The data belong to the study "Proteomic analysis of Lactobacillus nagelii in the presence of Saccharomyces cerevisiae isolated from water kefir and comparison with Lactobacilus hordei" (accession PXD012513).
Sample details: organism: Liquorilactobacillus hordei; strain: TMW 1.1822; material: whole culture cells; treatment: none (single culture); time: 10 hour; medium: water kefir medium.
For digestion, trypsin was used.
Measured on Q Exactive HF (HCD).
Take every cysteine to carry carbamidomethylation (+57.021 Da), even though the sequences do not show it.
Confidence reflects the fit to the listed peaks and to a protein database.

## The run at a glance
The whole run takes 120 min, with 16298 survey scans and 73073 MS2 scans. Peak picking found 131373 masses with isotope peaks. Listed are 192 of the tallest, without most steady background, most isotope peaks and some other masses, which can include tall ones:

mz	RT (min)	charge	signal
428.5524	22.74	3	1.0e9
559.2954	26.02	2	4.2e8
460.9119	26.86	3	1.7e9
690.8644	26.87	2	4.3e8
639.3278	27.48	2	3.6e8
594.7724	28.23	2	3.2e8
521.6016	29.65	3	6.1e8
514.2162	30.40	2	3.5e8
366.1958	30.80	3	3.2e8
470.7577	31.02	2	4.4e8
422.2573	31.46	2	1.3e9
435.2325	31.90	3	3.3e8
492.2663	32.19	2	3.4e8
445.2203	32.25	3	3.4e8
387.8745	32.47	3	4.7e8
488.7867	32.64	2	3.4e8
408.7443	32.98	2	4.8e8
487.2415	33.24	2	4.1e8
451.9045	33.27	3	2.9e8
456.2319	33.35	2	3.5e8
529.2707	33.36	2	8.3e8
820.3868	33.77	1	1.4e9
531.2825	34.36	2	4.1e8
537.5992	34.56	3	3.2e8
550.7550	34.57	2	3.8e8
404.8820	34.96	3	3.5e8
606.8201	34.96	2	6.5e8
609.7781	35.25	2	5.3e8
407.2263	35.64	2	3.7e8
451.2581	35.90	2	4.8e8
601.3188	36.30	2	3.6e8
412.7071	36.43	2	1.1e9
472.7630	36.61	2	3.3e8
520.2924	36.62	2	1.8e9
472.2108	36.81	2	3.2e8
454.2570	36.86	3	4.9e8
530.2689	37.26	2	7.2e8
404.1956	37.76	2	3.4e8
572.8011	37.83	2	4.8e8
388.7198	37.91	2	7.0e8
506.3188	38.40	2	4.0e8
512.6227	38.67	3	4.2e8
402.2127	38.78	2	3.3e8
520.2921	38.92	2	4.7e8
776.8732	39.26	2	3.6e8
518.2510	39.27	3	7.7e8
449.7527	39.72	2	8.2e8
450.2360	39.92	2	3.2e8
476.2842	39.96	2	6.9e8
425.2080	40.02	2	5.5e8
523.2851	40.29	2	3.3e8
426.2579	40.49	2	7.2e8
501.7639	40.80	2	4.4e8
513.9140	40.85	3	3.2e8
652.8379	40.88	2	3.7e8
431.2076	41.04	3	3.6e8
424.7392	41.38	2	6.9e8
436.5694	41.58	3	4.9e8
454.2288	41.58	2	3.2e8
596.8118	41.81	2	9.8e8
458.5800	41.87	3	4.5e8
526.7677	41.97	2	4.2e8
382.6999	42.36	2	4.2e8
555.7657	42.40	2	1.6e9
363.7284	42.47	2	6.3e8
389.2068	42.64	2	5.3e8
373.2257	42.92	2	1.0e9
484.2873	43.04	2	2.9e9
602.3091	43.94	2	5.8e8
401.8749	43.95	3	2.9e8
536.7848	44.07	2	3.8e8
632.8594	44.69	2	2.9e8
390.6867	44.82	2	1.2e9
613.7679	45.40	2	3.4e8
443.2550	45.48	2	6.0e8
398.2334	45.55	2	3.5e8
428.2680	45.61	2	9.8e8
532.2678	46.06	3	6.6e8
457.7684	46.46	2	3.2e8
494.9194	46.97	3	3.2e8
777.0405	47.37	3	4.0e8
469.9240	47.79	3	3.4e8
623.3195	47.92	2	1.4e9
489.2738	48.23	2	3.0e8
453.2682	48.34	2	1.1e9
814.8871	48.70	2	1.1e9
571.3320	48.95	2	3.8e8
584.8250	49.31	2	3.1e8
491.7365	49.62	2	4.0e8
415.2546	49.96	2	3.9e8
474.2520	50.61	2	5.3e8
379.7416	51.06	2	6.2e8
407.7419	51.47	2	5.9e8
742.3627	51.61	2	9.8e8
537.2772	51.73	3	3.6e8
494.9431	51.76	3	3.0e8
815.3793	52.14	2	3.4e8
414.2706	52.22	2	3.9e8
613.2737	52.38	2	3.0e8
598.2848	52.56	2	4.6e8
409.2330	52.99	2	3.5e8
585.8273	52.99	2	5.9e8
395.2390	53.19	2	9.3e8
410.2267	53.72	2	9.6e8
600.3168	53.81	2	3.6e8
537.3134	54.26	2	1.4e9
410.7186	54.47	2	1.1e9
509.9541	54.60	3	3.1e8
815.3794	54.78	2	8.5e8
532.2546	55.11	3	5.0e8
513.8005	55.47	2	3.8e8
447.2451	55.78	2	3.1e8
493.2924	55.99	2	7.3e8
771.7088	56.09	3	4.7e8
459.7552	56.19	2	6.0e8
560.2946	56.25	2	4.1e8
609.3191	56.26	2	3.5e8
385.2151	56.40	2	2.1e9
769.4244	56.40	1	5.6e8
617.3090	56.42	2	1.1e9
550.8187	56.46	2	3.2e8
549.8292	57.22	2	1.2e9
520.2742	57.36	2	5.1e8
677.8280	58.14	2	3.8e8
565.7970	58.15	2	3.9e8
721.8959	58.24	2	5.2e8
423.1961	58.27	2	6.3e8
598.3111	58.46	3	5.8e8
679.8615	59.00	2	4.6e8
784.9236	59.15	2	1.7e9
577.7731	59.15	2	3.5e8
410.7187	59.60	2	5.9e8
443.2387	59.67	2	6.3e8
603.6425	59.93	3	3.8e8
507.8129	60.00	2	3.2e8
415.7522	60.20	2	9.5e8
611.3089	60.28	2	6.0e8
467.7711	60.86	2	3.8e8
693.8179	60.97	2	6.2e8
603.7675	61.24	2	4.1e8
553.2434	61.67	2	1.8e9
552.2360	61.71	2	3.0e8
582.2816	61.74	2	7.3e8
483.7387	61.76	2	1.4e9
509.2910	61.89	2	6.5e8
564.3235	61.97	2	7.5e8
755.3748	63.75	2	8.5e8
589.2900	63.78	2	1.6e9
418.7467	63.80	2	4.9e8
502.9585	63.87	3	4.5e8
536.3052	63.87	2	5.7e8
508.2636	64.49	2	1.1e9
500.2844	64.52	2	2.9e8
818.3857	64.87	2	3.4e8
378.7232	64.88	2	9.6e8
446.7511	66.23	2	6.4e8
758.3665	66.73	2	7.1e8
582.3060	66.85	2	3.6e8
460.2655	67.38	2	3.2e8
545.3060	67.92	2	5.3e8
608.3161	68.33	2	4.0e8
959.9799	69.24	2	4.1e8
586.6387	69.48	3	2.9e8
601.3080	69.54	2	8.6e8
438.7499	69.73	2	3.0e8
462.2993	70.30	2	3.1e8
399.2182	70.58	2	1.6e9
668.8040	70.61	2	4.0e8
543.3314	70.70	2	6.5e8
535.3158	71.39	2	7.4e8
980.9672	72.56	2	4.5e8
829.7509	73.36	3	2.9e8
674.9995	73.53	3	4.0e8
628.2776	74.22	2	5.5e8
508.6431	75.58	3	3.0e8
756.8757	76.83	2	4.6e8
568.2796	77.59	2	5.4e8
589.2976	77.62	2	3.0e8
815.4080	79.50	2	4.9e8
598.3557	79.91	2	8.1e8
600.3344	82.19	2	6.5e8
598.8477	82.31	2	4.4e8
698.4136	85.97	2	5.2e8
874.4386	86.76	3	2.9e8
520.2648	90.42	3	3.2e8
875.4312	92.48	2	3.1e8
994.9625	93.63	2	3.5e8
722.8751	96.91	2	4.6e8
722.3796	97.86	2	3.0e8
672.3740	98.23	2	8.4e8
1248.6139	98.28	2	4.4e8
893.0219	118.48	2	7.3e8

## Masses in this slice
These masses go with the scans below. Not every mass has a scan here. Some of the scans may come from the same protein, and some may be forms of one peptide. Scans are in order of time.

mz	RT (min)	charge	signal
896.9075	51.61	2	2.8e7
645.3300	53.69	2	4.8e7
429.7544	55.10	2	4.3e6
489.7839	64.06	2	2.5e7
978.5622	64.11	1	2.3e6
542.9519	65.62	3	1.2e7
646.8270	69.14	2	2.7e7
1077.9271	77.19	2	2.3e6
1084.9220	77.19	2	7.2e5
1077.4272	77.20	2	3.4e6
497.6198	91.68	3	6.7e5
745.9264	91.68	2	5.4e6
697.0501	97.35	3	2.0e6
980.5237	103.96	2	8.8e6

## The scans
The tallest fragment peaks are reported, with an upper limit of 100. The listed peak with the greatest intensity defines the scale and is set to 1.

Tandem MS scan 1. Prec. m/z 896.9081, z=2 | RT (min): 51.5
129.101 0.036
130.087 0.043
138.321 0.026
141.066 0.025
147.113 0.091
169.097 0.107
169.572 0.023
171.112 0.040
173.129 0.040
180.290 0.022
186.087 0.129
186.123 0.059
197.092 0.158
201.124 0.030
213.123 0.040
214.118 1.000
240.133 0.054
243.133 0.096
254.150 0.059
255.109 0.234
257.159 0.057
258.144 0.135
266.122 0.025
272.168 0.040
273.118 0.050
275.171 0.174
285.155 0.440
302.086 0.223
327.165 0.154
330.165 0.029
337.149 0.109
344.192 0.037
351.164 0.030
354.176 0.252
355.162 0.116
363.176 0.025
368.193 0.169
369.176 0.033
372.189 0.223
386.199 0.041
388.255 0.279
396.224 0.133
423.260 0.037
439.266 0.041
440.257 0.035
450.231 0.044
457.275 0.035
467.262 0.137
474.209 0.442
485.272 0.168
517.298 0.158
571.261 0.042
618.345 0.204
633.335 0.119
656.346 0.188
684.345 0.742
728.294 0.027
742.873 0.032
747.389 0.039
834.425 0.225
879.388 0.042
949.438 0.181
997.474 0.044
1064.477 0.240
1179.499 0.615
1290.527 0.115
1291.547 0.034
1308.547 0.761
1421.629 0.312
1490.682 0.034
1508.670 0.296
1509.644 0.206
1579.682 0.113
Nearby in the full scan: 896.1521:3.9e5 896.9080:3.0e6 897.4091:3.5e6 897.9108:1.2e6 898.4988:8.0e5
Ions assigned: 129.101 is y1-H2O | 130.087 is y1-NH3 | 147.113 is y1 | 173.129 is int(SL-CO) | 186.087 is int(NA) | 186.123 is a2 | 197.092 is b2-NH3 | 201.124 is int(SL) | 214.118 is b2 | 243.133 is int(LE) | 255.109 is int(NAS-H2O) | 257.159 is a3 | 258.144 is y2-NH3 | 273.118 is int(NAS) | 275.171 is y2 | 285.155 is b3 | 330.165 is int(SLE) | 344.192 is a4 | 354.176 is b4-H2O | 355.162 is b4-NH3 | 372.189 is b4 | 388.255 is y3 | 457.275 is a5 | 467.262 is b5-H2O | 485.272 is b5 | 517.298 is y4 | 618.345 is y5 | 747.389 is y6 | 834.425 is y7 | 949.438 is y8 | 1064.477 is y9 | 1179.499 is y10 | 1290.527 is y11-H2O | 1308.547 is y11 | 1421.629 is y12 | 1508.670 is y13 | 1579.682 is y14
Assignment: VNASLEDDDSETELQK (99%)
Protein: ATP-dependent Clp protease ATP-binding subunit ClpX (clpX, A0A3Q8CM39, Liquorilactobacillus hordei)

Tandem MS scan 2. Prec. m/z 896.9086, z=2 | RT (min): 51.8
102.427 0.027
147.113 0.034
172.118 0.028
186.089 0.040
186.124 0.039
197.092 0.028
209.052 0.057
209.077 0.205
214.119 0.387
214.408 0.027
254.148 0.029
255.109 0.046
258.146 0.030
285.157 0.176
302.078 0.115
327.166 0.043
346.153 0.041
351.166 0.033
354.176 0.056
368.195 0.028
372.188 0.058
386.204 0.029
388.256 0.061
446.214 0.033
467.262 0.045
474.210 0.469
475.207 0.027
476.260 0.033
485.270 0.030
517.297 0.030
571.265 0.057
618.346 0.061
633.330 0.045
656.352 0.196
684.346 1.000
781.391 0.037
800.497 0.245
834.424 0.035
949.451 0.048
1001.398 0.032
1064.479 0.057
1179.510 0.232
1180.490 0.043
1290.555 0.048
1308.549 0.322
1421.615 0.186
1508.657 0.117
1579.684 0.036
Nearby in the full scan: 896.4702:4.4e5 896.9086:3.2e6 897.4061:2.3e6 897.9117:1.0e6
The same precursor as scan 1 and at about the same time. Recurring here: scan 1's y7, y8, y9, y10, y11, y12, y13 and y14.
Ions assigned: 147.113 is y1 | 186.089 is int(NA) | 186.124 is a2 | 197.092 is b2-NH3 | 214.119 is b2 | 258.146 is y2-NH3 | 285.157 is b3 | 354.176 is b4-H2O | 372.188 is b4 | 386.204 is int(NASL) | 388.256 is y3 | 467.262 is b5-H2O | 485.270 is b5 | 517.297 is y4 | 618.346 is y5 | 834.424 is y7 | 949.451 is y8 | 1064.479 is y9 | 1179.510 is y10 | 1290.555 is y11-H2O | 1308.549 is y11 | 1421.615 is y12 | 1508.657 is y13 | 1579.684 is y14
Assignment: VNASLEDDDSETELQK (99%)
Protein: ATP-dependent Clp protease ATP-binding subunit ClpX (clpX, A0A3Q8CM39, Liquorilactobacillus hordei)

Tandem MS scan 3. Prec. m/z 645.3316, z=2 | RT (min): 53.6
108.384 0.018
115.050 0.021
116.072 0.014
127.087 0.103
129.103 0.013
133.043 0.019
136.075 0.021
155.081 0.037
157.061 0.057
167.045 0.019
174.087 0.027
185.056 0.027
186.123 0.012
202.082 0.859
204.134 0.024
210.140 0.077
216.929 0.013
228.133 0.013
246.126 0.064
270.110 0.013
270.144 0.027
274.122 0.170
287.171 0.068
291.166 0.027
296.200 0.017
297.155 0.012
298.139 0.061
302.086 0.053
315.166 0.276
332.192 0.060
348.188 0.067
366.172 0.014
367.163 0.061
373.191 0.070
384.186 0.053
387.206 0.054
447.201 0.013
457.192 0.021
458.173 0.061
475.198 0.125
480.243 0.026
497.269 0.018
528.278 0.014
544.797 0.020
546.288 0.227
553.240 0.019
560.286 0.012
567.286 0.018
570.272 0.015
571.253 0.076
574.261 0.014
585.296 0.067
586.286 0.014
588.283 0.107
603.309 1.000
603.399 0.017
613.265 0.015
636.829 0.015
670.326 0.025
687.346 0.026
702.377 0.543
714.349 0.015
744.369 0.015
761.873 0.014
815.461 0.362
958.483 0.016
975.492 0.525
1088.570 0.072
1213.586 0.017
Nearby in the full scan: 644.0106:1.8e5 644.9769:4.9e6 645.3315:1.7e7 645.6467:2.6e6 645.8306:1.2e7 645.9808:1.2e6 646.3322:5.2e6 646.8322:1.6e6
Ions assigned: 127.087 is int(GP-CO) | 129.103 is y1-H2O | 133.043 is Imm-C(cam) | 155.081 is int(GP) | 174.087 is a2 | 185.056 is b2-NH3 | 186.123 is y2-H2O | 202.082 is b2 | 204.134 is y2 | 228.133 is int(NI) | 246.126 is int(IC-CO) | 274.122 is int(IC) | 287.171 is a3 | 291.166 is y3 | 297.155 is b3-H2O | 298.139 is b3-NH3 | 315.166 is b3 | 348.188 is y4 | 373.191 is int(CLV) | 387.206 is int(ICL) | 447.201 is a4 | 458.173 is b4-NH3 | 475.198 is b4 | 528.278 is y6-H2O | 544.797 is y11²⁺ | 546.288 is y6 | 560.286 is a5 | 570.272 is b5-H2O | 571.253 is b5-NH3 | 585.296 is y7-H2O | 586.286 is y7-NH3 | 588.283 is b5 | 603.309 is y7 | 670.326 is b6-NH3 | 687.346 is b6 | 702.377 is y8 | 744.369 is b7 | 815.461 is y9 | 975.492 is y10 | 1088.570 is y11
Assignment: SNICLVGPTGSGK (99%)
Protein: ATP-dependent Clp protease ATP-binding subunit ClpX (clpX, A0A3Q8CM39, Liquorilactobacillus hordei)

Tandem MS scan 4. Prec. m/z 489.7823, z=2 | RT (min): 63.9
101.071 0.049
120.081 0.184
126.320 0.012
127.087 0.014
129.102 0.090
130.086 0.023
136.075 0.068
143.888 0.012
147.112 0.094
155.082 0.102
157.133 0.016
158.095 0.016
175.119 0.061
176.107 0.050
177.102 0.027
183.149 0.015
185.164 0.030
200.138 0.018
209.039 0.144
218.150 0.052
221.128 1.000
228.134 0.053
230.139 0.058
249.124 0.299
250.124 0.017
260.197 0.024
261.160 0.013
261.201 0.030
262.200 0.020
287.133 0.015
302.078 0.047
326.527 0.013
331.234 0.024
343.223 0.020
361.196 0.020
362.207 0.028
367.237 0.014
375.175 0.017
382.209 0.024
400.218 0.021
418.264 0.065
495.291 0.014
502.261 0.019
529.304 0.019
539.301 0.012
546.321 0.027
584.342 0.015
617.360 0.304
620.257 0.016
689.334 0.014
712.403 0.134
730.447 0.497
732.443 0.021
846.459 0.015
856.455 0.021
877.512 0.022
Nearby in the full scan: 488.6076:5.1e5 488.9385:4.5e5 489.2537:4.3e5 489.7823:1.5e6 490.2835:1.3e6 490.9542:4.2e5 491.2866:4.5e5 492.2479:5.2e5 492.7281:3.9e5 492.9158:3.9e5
Ions assigned: 101.071 is Imm-Q | 120.081 is Imm-F | 129.102 is y1-H2O | 130.086 is y1-NH3 | 147.112 is y1 | 200.138 is y2-H2O | 218.150 is y2 | 221.128 is a2 | 249.124 is b2 | 261.160 is int(FL) | 287.133 is int(AQS) | 331.234 is y3 | 362.207 is b3 | 400.218 is int(LAQS) | 418.264 is y4 | 529.304 is y5-NH3 | 546.321 is y5 | 617.360 is y6 | 730.447 is y7 | 877.512 is y8
Assignment: TFLAQSLAK (99%)
Protein: ATP-dependent Clp protease ATP-binding subunit ClpX (clpX, A0A3Q8CM39, Liquorilactobacillus hordei)

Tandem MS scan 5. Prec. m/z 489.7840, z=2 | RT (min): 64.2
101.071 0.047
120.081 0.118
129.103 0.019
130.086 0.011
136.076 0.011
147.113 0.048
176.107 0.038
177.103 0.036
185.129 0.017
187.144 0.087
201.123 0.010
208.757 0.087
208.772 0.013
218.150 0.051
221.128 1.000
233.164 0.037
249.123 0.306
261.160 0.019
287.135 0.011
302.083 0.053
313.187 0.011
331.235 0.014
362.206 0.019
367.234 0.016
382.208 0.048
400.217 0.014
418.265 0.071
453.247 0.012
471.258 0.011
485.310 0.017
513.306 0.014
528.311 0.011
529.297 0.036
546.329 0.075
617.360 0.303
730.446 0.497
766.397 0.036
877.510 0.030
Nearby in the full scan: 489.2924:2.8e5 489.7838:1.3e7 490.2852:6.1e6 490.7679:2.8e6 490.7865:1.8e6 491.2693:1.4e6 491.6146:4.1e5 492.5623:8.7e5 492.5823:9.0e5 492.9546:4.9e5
The same precursor as scan 4 and at about the same time. Recurring here: scan 4's y1, y2, y3, y4, y5, y6, y7 and y8.
Ions assigned: 101.071 is Imm-Q | 120.081 is Imm-F | 129.103 is y1-H2O | 130.086 is y1-NH3 | 147.113 is y1 | 185.129 is int(LA) | 201.123 is y2-NH3 | 218.150 is y2 | 221.128 is a2 | 233.164 is int(FL-CO) | 249.123 is b2 | 261.160 is int(FL) | 287.135 is int(AQS) | 313.187 is int(LAQ) | 331.235 is y3 | 362.206 is b3 | 400.217 is int(LAQS) | 418.265 is y4 | 528.311 is y5-H2O | 529.297 is y5-NH3 | 546.329 is y5 | 617.360 is y6 | 730.446 is y7 | 877.510 is y8
Assignment: TFLAQSLAK (99%)
Protein: ATP-dependent Clp protease ATP-binding subunit ClpX (clpX, A0A3Q8CM39, Liquorilactobacillus hordei)

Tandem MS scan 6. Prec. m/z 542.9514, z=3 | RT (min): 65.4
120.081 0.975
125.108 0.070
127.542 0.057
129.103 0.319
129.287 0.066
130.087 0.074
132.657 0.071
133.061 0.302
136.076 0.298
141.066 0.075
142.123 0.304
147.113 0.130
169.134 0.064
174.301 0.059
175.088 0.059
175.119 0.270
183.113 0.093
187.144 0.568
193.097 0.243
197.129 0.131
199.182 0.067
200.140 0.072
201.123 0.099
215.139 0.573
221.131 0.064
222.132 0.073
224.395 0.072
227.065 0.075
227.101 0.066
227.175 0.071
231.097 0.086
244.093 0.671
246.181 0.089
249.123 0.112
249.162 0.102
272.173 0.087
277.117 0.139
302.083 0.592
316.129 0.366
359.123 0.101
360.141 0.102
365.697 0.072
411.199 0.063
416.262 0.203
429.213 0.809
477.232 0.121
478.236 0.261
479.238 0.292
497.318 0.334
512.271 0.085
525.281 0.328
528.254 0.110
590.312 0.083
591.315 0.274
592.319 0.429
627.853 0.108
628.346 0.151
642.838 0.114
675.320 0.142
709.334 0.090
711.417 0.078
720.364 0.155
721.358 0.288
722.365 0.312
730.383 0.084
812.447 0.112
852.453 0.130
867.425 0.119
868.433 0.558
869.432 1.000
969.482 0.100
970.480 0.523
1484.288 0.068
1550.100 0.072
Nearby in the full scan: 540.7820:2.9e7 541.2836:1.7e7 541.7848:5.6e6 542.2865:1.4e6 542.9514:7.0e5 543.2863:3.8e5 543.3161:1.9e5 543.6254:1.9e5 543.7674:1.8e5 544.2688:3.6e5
Ions assigned: 175.119 is y1 | 227.065 is b2-NH3 | 244.093 is b2 | 249.162 is y4²⁺ | 272.173 is y2 | 497.318 is y4 | 592.319 is y10²⁺ | 642.838 is y11²⁺ | 711.417 is y6 | 812.447 is y7
Assignment: DQVTEELTDVPKPR (90%)
Protein: ATP-dependent Clp protease ATP-binding subunit ClpX (clpX, A0A3Q8CM39, Liquorilactobacillus hordei)

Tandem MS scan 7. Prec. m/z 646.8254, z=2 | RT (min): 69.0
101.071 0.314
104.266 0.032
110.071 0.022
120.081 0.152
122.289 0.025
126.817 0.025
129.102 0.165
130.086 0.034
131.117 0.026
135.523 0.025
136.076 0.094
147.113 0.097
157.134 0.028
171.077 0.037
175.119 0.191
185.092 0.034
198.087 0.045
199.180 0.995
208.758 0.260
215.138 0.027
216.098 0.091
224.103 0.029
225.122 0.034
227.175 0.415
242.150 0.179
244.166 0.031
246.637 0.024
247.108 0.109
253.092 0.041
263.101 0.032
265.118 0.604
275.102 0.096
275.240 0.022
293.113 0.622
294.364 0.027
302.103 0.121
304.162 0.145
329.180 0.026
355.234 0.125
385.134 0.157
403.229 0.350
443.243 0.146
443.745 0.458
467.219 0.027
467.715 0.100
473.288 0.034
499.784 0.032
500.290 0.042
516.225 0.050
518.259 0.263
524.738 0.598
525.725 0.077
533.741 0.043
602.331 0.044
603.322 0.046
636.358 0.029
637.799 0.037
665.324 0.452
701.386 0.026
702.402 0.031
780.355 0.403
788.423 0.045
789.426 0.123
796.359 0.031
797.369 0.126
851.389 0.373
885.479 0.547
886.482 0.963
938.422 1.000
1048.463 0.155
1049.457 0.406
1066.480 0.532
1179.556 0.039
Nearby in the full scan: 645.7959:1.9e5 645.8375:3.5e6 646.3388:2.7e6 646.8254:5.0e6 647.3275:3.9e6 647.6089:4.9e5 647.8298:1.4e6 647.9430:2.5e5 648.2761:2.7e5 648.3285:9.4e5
Ions assigned: 101.071 is Imm-Q | 120.081 is Imm-F | 175.119 is y1 | 198.087 is int(QS-H2O) | 199.180 is a2 | 216.098 is int(QS) | 227.175 is b2 | 242.150 is int(LQ) | 263.101 is int(DF) | 304.162 is y2 | 329.180 is int(LQS) | 355.234 is b3 | 403.229 is y3 | 518.259 is y4 | 524.738 is y9-H2O²⁺ | 533.741 is y9²⁺ | 665.324 is y5 | 780.355 is y6 | 851.389 is y7 | 938.422 is y8 | 1048.463 is y9-H2O | 1049.457 is y9-NH3 | 1066.480 is y9 | 1179.556 is y10
Assignment: LLQSADFDVER (99%)
Protein: ATP-dependent Clp protease ATP-binding subunit ClpX (clpX, A0A3Q8CM39, Liquorilactobacillus hordei)

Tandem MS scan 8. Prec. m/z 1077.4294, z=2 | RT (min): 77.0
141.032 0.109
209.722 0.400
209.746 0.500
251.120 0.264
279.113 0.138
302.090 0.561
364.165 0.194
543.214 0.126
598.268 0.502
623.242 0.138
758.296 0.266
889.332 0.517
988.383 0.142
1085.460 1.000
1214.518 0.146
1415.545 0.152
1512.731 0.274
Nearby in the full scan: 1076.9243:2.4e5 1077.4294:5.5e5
Ions assigned: 251.120 is a2 | 279.113 is b2 | 364.165 is y3 | 598.268 is y5 | 623.242 is b5 | 758.296 is y6 | 889.332 is y7 | 1085.460 is y9 | 1214.518 is y10
Assignment: MFENTDSNEPVMCSFCGK via the M+1 peak (90%)
Protein: ATP-dependent Clp protease ATP-binding subunit ClpX (clpX, A0A3Q8CM39, Liquorilactobacillus hordei)

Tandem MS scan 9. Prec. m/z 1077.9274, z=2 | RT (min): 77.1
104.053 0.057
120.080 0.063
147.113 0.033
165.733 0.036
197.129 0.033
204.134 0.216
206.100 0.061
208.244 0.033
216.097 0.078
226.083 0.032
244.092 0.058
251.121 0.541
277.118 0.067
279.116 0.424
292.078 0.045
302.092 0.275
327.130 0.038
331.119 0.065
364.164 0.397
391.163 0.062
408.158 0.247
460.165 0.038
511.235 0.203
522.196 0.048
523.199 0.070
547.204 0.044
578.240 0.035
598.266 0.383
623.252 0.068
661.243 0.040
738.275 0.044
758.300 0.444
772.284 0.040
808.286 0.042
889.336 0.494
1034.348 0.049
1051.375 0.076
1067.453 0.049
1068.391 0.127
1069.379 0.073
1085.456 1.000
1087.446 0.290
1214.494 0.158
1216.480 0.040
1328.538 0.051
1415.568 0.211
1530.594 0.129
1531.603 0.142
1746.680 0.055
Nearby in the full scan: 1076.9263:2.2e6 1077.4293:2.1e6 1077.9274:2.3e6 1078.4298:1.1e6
Ions assigned: 104.053 is Imm-M | 120.080 is Imm-F | 147.113 is y1 | 197.129 is int(PV) | 204.134 is y2 | 216.097 is int(NT) | 226.083 is int(EN-H2O) | 244.092 is int(EN) | 251.121 is a2 | 277.118 is int(FE) | 279.116 is b2 | 292.078 is int(MC) | 364.164 is y3 | 391.163 is int(FEN) | 408.158 is b3 | 460.165 is int(ENTD) | 511.235 is y4 | 522.196 is b4 | 523.199 is b4+i | 598.266 is y5 | 623.252 is b5 | 738.275 is b6 | 758.300 is y6 | 808.286 is b7-NH3 | 889.336 is y7 | 1051.375 is b9-NH3 | 1067.453 is y9-H2O | 1068.391 is b9 | 1085.456 is y9 | 1214.494 is y10 | 1328.538 is y11 | 1415.568 is y12 | 1530.594 is y13 | 1531.603 is y13+i
Assignment: MFENTDSNEPVMCSFCGK via the M+2 peak (99%)
Protein: ATP-dependent Clp protease ATP-binding subunit ClpX (clpX, A0A3Q8CM39, Liquorilactobacillus hordei)

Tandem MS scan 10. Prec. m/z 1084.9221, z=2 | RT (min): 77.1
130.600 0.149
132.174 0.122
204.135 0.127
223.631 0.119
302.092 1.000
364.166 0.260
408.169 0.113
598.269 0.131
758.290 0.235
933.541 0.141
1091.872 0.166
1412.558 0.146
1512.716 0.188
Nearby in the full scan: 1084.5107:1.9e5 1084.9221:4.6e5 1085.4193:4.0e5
Ions assigned: 204.135 is y2 | 364.166 is y3 | 598.269 is y5 | 758.290 is y6
Assignment: M[Oxidation]FENTDSNEPVMCSFCGK (35%); or MFENTDSNEPVM[Oxidation]CSFCGK (20%)
Positional isomers that this scan does not fully resolve.
Protein: ATP-dependent Clp protease ATP-binding subunit ClpX (clpX, A0A3Q8CM39, Liquorilactobacillus hordei), if the peptide is right

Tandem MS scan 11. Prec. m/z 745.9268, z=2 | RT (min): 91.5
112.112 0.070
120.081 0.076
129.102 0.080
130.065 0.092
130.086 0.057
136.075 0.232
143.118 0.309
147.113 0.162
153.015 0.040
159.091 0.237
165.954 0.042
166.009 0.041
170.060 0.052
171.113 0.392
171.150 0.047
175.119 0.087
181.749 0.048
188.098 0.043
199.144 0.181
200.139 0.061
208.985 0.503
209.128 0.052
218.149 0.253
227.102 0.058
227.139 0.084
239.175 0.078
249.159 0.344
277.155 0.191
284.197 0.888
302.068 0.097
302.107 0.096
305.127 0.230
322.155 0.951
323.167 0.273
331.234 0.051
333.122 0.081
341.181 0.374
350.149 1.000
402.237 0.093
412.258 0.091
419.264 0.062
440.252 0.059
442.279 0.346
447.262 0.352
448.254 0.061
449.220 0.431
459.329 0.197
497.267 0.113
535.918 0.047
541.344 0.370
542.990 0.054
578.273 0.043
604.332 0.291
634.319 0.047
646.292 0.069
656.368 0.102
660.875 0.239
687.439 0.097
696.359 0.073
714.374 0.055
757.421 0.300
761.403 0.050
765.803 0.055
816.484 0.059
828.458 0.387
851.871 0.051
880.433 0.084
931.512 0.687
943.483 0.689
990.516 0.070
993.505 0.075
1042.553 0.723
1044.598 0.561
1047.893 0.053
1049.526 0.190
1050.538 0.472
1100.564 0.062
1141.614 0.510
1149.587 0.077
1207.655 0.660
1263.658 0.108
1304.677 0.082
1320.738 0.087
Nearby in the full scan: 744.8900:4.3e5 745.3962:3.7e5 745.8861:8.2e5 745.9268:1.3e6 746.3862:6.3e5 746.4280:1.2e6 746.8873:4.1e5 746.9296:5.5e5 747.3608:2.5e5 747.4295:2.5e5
Ions assigned: 129.102 is y1-H2O | 130.086 is y1-NH3 | 136.075 is Imm-Y | 143.118 is a2 | 147.113 is y1 | 171.113 is b2 | 200.139 is y2-H2O | 218.149 is y2 | 284.197 is b3 | 331.234 is y3 | 419.264 is a4 | 447.262 is b4 | 459.329 is y4 | 604.332 is y10²⁺ | 660.875 is y11²⁺ | 687.439 is y6 | 816.484 is y7 | 931.512 is y8 | 1044.598 is y9 | 1207.655 is y10 | 1320.738 is y11
Assignment: GIIYIDEIDKIAK (99%)
Protein: ATP-dependent Clp protease ATP-binding subunit ClpX (clpX, A0A3Q8CM39, Liquorilactobacillus hordei)
Another precursor seems to contribute: WYVVDATDVPLGR [z=2] - 175.119 is y1 | 350.149 is b2 | 442.279 is y4 | 449.220 is b3 | 541.344 is y5 | 656.368 is y6 | 757.421 is y7 | 828.458 is y8 | 943.483 is y9 | 1042.553 is y10 | 1141.614 is y11 | 1304.677 is y12

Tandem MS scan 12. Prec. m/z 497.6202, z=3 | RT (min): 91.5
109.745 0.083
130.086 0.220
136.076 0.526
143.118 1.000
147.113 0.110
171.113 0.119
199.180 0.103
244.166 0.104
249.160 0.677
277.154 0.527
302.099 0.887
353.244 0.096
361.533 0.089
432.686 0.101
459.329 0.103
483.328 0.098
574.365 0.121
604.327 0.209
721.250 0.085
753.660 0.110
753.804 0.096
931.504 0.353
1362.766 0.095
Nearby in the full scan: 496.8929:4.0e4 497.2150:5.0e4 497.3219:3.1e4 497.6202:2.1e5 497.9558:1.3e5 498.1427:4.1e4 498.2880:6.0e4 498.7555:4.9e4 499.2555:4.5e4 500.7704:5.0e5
Same neutral mass as scan 11, at another charge and at about the same time. Recurring here: scan 11's b2, y1, y4, y8 and y10²⁺.
Ions assigned: 130.086 is y1-NH3 | 136.076 is Imm-Y | 143.118 is a2 | 147.113 is y1 | 171.113 is b2 | 249.160 is int(IY-CO) | 277.154 is int(IY) | 459.329 is y4 | 574.365 is y5 | 604.327 is y10²⁺ | 931.504 is y8
Assignment: GIIYIDEIDKIAK (99%)
Protein: ATP-dependent Clp protease ATP-binding subunit ClpX (clpX, A0A3Q8CM39, Liquorilactobacillus hordei)

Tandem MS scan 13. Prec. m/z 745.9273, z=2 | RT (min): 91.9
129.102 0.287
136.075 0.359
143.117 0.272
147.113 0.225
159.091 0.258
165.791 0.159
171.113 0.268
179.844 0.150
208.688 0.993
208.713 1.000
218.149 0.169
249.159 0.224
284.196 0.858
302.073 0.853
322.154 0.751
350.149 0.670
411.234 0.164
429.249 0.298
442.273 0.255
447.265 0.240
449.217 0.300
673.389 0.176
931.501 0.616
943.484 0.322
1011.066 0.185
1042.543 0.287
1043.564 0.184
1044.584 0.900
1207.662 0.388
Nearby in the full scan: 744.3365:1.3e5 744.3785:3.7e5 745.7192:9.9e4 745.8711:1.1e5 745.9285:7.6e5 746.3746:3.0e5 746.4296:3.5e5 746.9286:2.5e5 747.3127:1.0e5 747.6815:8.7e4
Same precursor as scan 11 and at about the same time. The peaks in common include scan 11's b2, b3, b4, y1, y2, y8, y9 and y10.
Ions assigned: 129.102 is y1-H2O | 136.075 is Imm-Y | 143.117 is a2 | 147.113 is y1 | 171.113 is b2 | 218.149 is y2 | 284.196 is b3 | 429.249 is b4-H2O | 447.265 is b4 | 931.501 is y8 | 1044.584 is y9 | 1207.662 is y10
Assignment: GIIYIDEIDKIAK (99%)
Protein: ATP-dependent Clp protease ATP-binding subunit ClpX (clpX, A0A3Q8CM39, Liquorilactobacillus hordei)

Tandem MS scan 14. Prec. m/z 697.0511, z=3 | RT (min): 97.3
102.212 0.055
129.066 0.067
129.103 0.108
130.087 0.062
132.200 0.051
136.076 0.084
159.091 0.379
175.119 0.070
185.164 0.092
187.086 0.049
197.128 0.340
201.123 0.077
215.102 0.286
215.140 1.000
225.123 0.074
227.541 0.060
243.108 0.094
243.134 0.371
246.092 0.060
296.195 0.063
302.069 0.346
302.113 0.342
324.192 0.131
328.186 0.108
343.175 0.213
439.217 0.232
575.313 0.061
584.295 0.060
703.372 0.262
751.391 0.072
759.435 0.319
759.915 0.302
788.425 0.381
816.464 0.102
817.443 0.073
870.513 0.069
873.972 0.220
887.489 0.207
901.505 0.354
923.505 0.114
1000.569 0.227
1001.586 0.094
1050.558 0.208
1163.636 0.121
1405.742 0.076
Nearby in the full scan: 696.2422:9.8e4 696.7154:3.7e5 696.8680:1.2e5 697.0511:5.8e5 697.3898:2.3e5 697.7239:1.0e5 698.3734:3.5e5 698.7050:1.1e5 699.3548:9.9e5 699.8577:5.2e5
Ions assigned: 129.103 is y1-H2O | 130.087 is y1-NH3 | 136.076 is Imm-Y | 215.102 is int(VD) | 215.140 is a2 | 225.123 is b2-H2O | 243.108 is int(NQ) | 243.134 is b2 | 324.192 is b3-H2O | 328.186 is int(IVD) | 439.217 is b4-H2O | 703.372 is y12²⁺ | 759.915 is y13²⁺ | 788.425 is y7 | 816.464 is y14²⁺ | 873.972 is y15²⁺ | 901.505 is y8 | 923.505 is y16²⁺ | 1000.569 is y9 | 1163.636 is y10 | 1405.742 is y12
Assignment: EIVDILNQYVIGQEQAKK via the M+1 peak (99%)
Protein: ATP-dependent Clp protease ATP-binding subunit ClpX (clpX, A0A3Q8CM39, Liquorilactobacillus hordei)

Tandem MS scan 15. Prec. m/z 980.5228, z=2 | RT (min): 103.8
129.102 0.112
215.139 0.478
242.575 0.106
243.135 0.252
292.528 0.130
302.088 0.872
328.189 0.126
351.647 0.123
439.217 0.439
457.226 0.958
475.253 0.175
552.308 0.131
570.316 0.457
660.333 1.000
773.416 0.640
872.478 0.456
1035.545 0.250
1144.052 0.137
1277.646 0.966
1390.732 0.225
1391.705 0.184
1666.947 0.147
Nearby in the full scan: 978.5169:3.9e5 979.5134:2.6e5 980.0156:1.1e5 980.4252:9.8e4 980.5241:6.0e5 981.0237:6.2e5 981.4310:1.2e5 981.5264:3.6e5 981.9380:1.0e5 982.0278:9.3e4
Ions assigned: 129.102 is y1-H2O | 215.139 is a2 | 243.135 is b2 | 328.189 is int(IVD) | 439.217 is b4-H2O | 457.226 is b4 | 475.253 is y4 | 552.308 is b5-H2O | 570.316 is b5 | 660.333 is y6 | 773.416 is y7 | 872.478 is y8 | 1035.545 is y9 | 1277.646 is y11 | 1390.732 is y12
Assignment: EIVDILNQYVIGQEQAK (99%)
Protein: ATP-dependent Clp protease ATP-binding subunit ClpX (clpX, A0A3Q8CM39, Liquorilactobacillus hordei)

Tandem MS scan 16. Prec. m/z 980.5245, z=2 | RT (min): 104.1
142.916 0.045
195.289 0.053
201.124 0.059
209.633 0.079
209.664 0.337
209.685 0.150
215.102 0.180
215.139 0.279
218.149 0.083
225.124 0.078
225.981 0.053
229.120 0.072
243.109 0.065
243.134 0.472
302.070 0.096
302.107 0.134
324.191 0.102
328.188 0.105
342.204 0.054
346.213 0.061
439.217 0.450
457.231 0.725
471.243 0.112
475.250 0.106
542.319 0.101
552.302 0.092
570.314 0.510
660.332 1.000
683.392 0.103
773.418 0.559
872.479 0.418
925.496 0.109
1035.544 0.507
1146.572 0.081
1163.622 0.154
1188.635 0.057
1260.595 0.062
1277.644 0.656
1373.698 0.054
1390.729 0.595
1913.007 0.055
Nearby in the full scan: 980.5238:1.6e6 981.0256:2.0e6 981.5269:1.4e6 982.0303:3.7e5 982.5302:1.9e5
The same precursor as scan 15 and at about the same time. The peaks in common include scan 15's b5, y4, y6, y7, y8, y9, y11 and y12.
Ions assigned: 201.124 is y2-NH3 | 215.102 is int(VD) | 215.139 is a2 | 218.149 is y2 | 225.124 is b2-H2O | 229.120 is int(DI) | 243.109 is int(NQ) | 243.134 is b2 | 324.191 is b3-H2O | 328.188 is int(IVD) | 342.204 is b3 | 346.213 is y3 | 439.217 is b4-H2O | 457.231 is b4 | 475.250 is y4 | 542.319 is a5 | 552.302 is b5-H2O | 570.314 is b5 | 660.332 is y6 | 683.392 is b6 | 773.418 is y7 | 872.479 is y8 | 925.496 is b8 | 1035.544 is y9 | 1146.572 is y10-NH3 | 1163.622 is y10 | 1277.644 is y11 | 1373.698 is y12-NH3 | 1390.729 is y12
Assignment: EIVDILNQYVIGQEQAK (99%)
Protein: ATP-dependent Clp protease ATP-binding subunit ClpX (clpX, A0A3Q8CM39, Liquorilactobacillus hordei)

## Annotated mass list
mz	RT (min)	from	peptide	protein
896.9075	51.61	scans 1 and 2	VNASLEDDDSETELQK	clpX
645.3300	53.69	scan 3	SNICLVGPTGSGK	clpX
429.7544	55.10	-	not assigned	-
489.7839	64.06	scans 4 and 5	TFLAQSLAK	clpX
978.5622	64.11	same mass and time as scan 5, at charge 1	TFLAQSLAK	clpX
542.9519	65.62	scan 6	DQVTEELTDVPKPR	clpX
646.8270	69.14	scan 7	LLQSADFDVER	clpX
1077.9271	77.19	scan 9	MFENTDSNEPVMCSFCGK via the M+2 peak	clpX
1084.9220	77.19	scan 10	M[Oxidation]FENTDSNEPVMCSFCGK (only a guess)	clpX, if the peptide is right
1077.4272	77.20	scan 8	MFENTDSNEPVMCSFCGK via the M+1 peak	clpX
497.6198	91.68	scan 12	GIIYIDEIDKIAK	clpX
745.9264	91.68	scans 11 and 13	GIIYIDEIDKIAK	clpX
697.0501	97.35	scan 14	EIVDILNQYVIGQEQAKK via the M+1 peak	clpX
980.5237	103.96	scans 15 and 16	EIVDILNQYVIGQEQAK	clpX

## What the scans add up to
- Scans 1, 2, 3, 4, 5, 6, 7, 8, 9, 11, 12, 13, 14, 15 and 16: 9 peptides of ATP-dependent Clp protease ATP-binding subunit ClpX (clpX, A0A3Q8CM39, Liquorilactobacillus hordei). These scans cover residues 1-18, 52-83, 96-133, 164-174 and 178-190 of its 415 residues. Scan 10 may belong here too.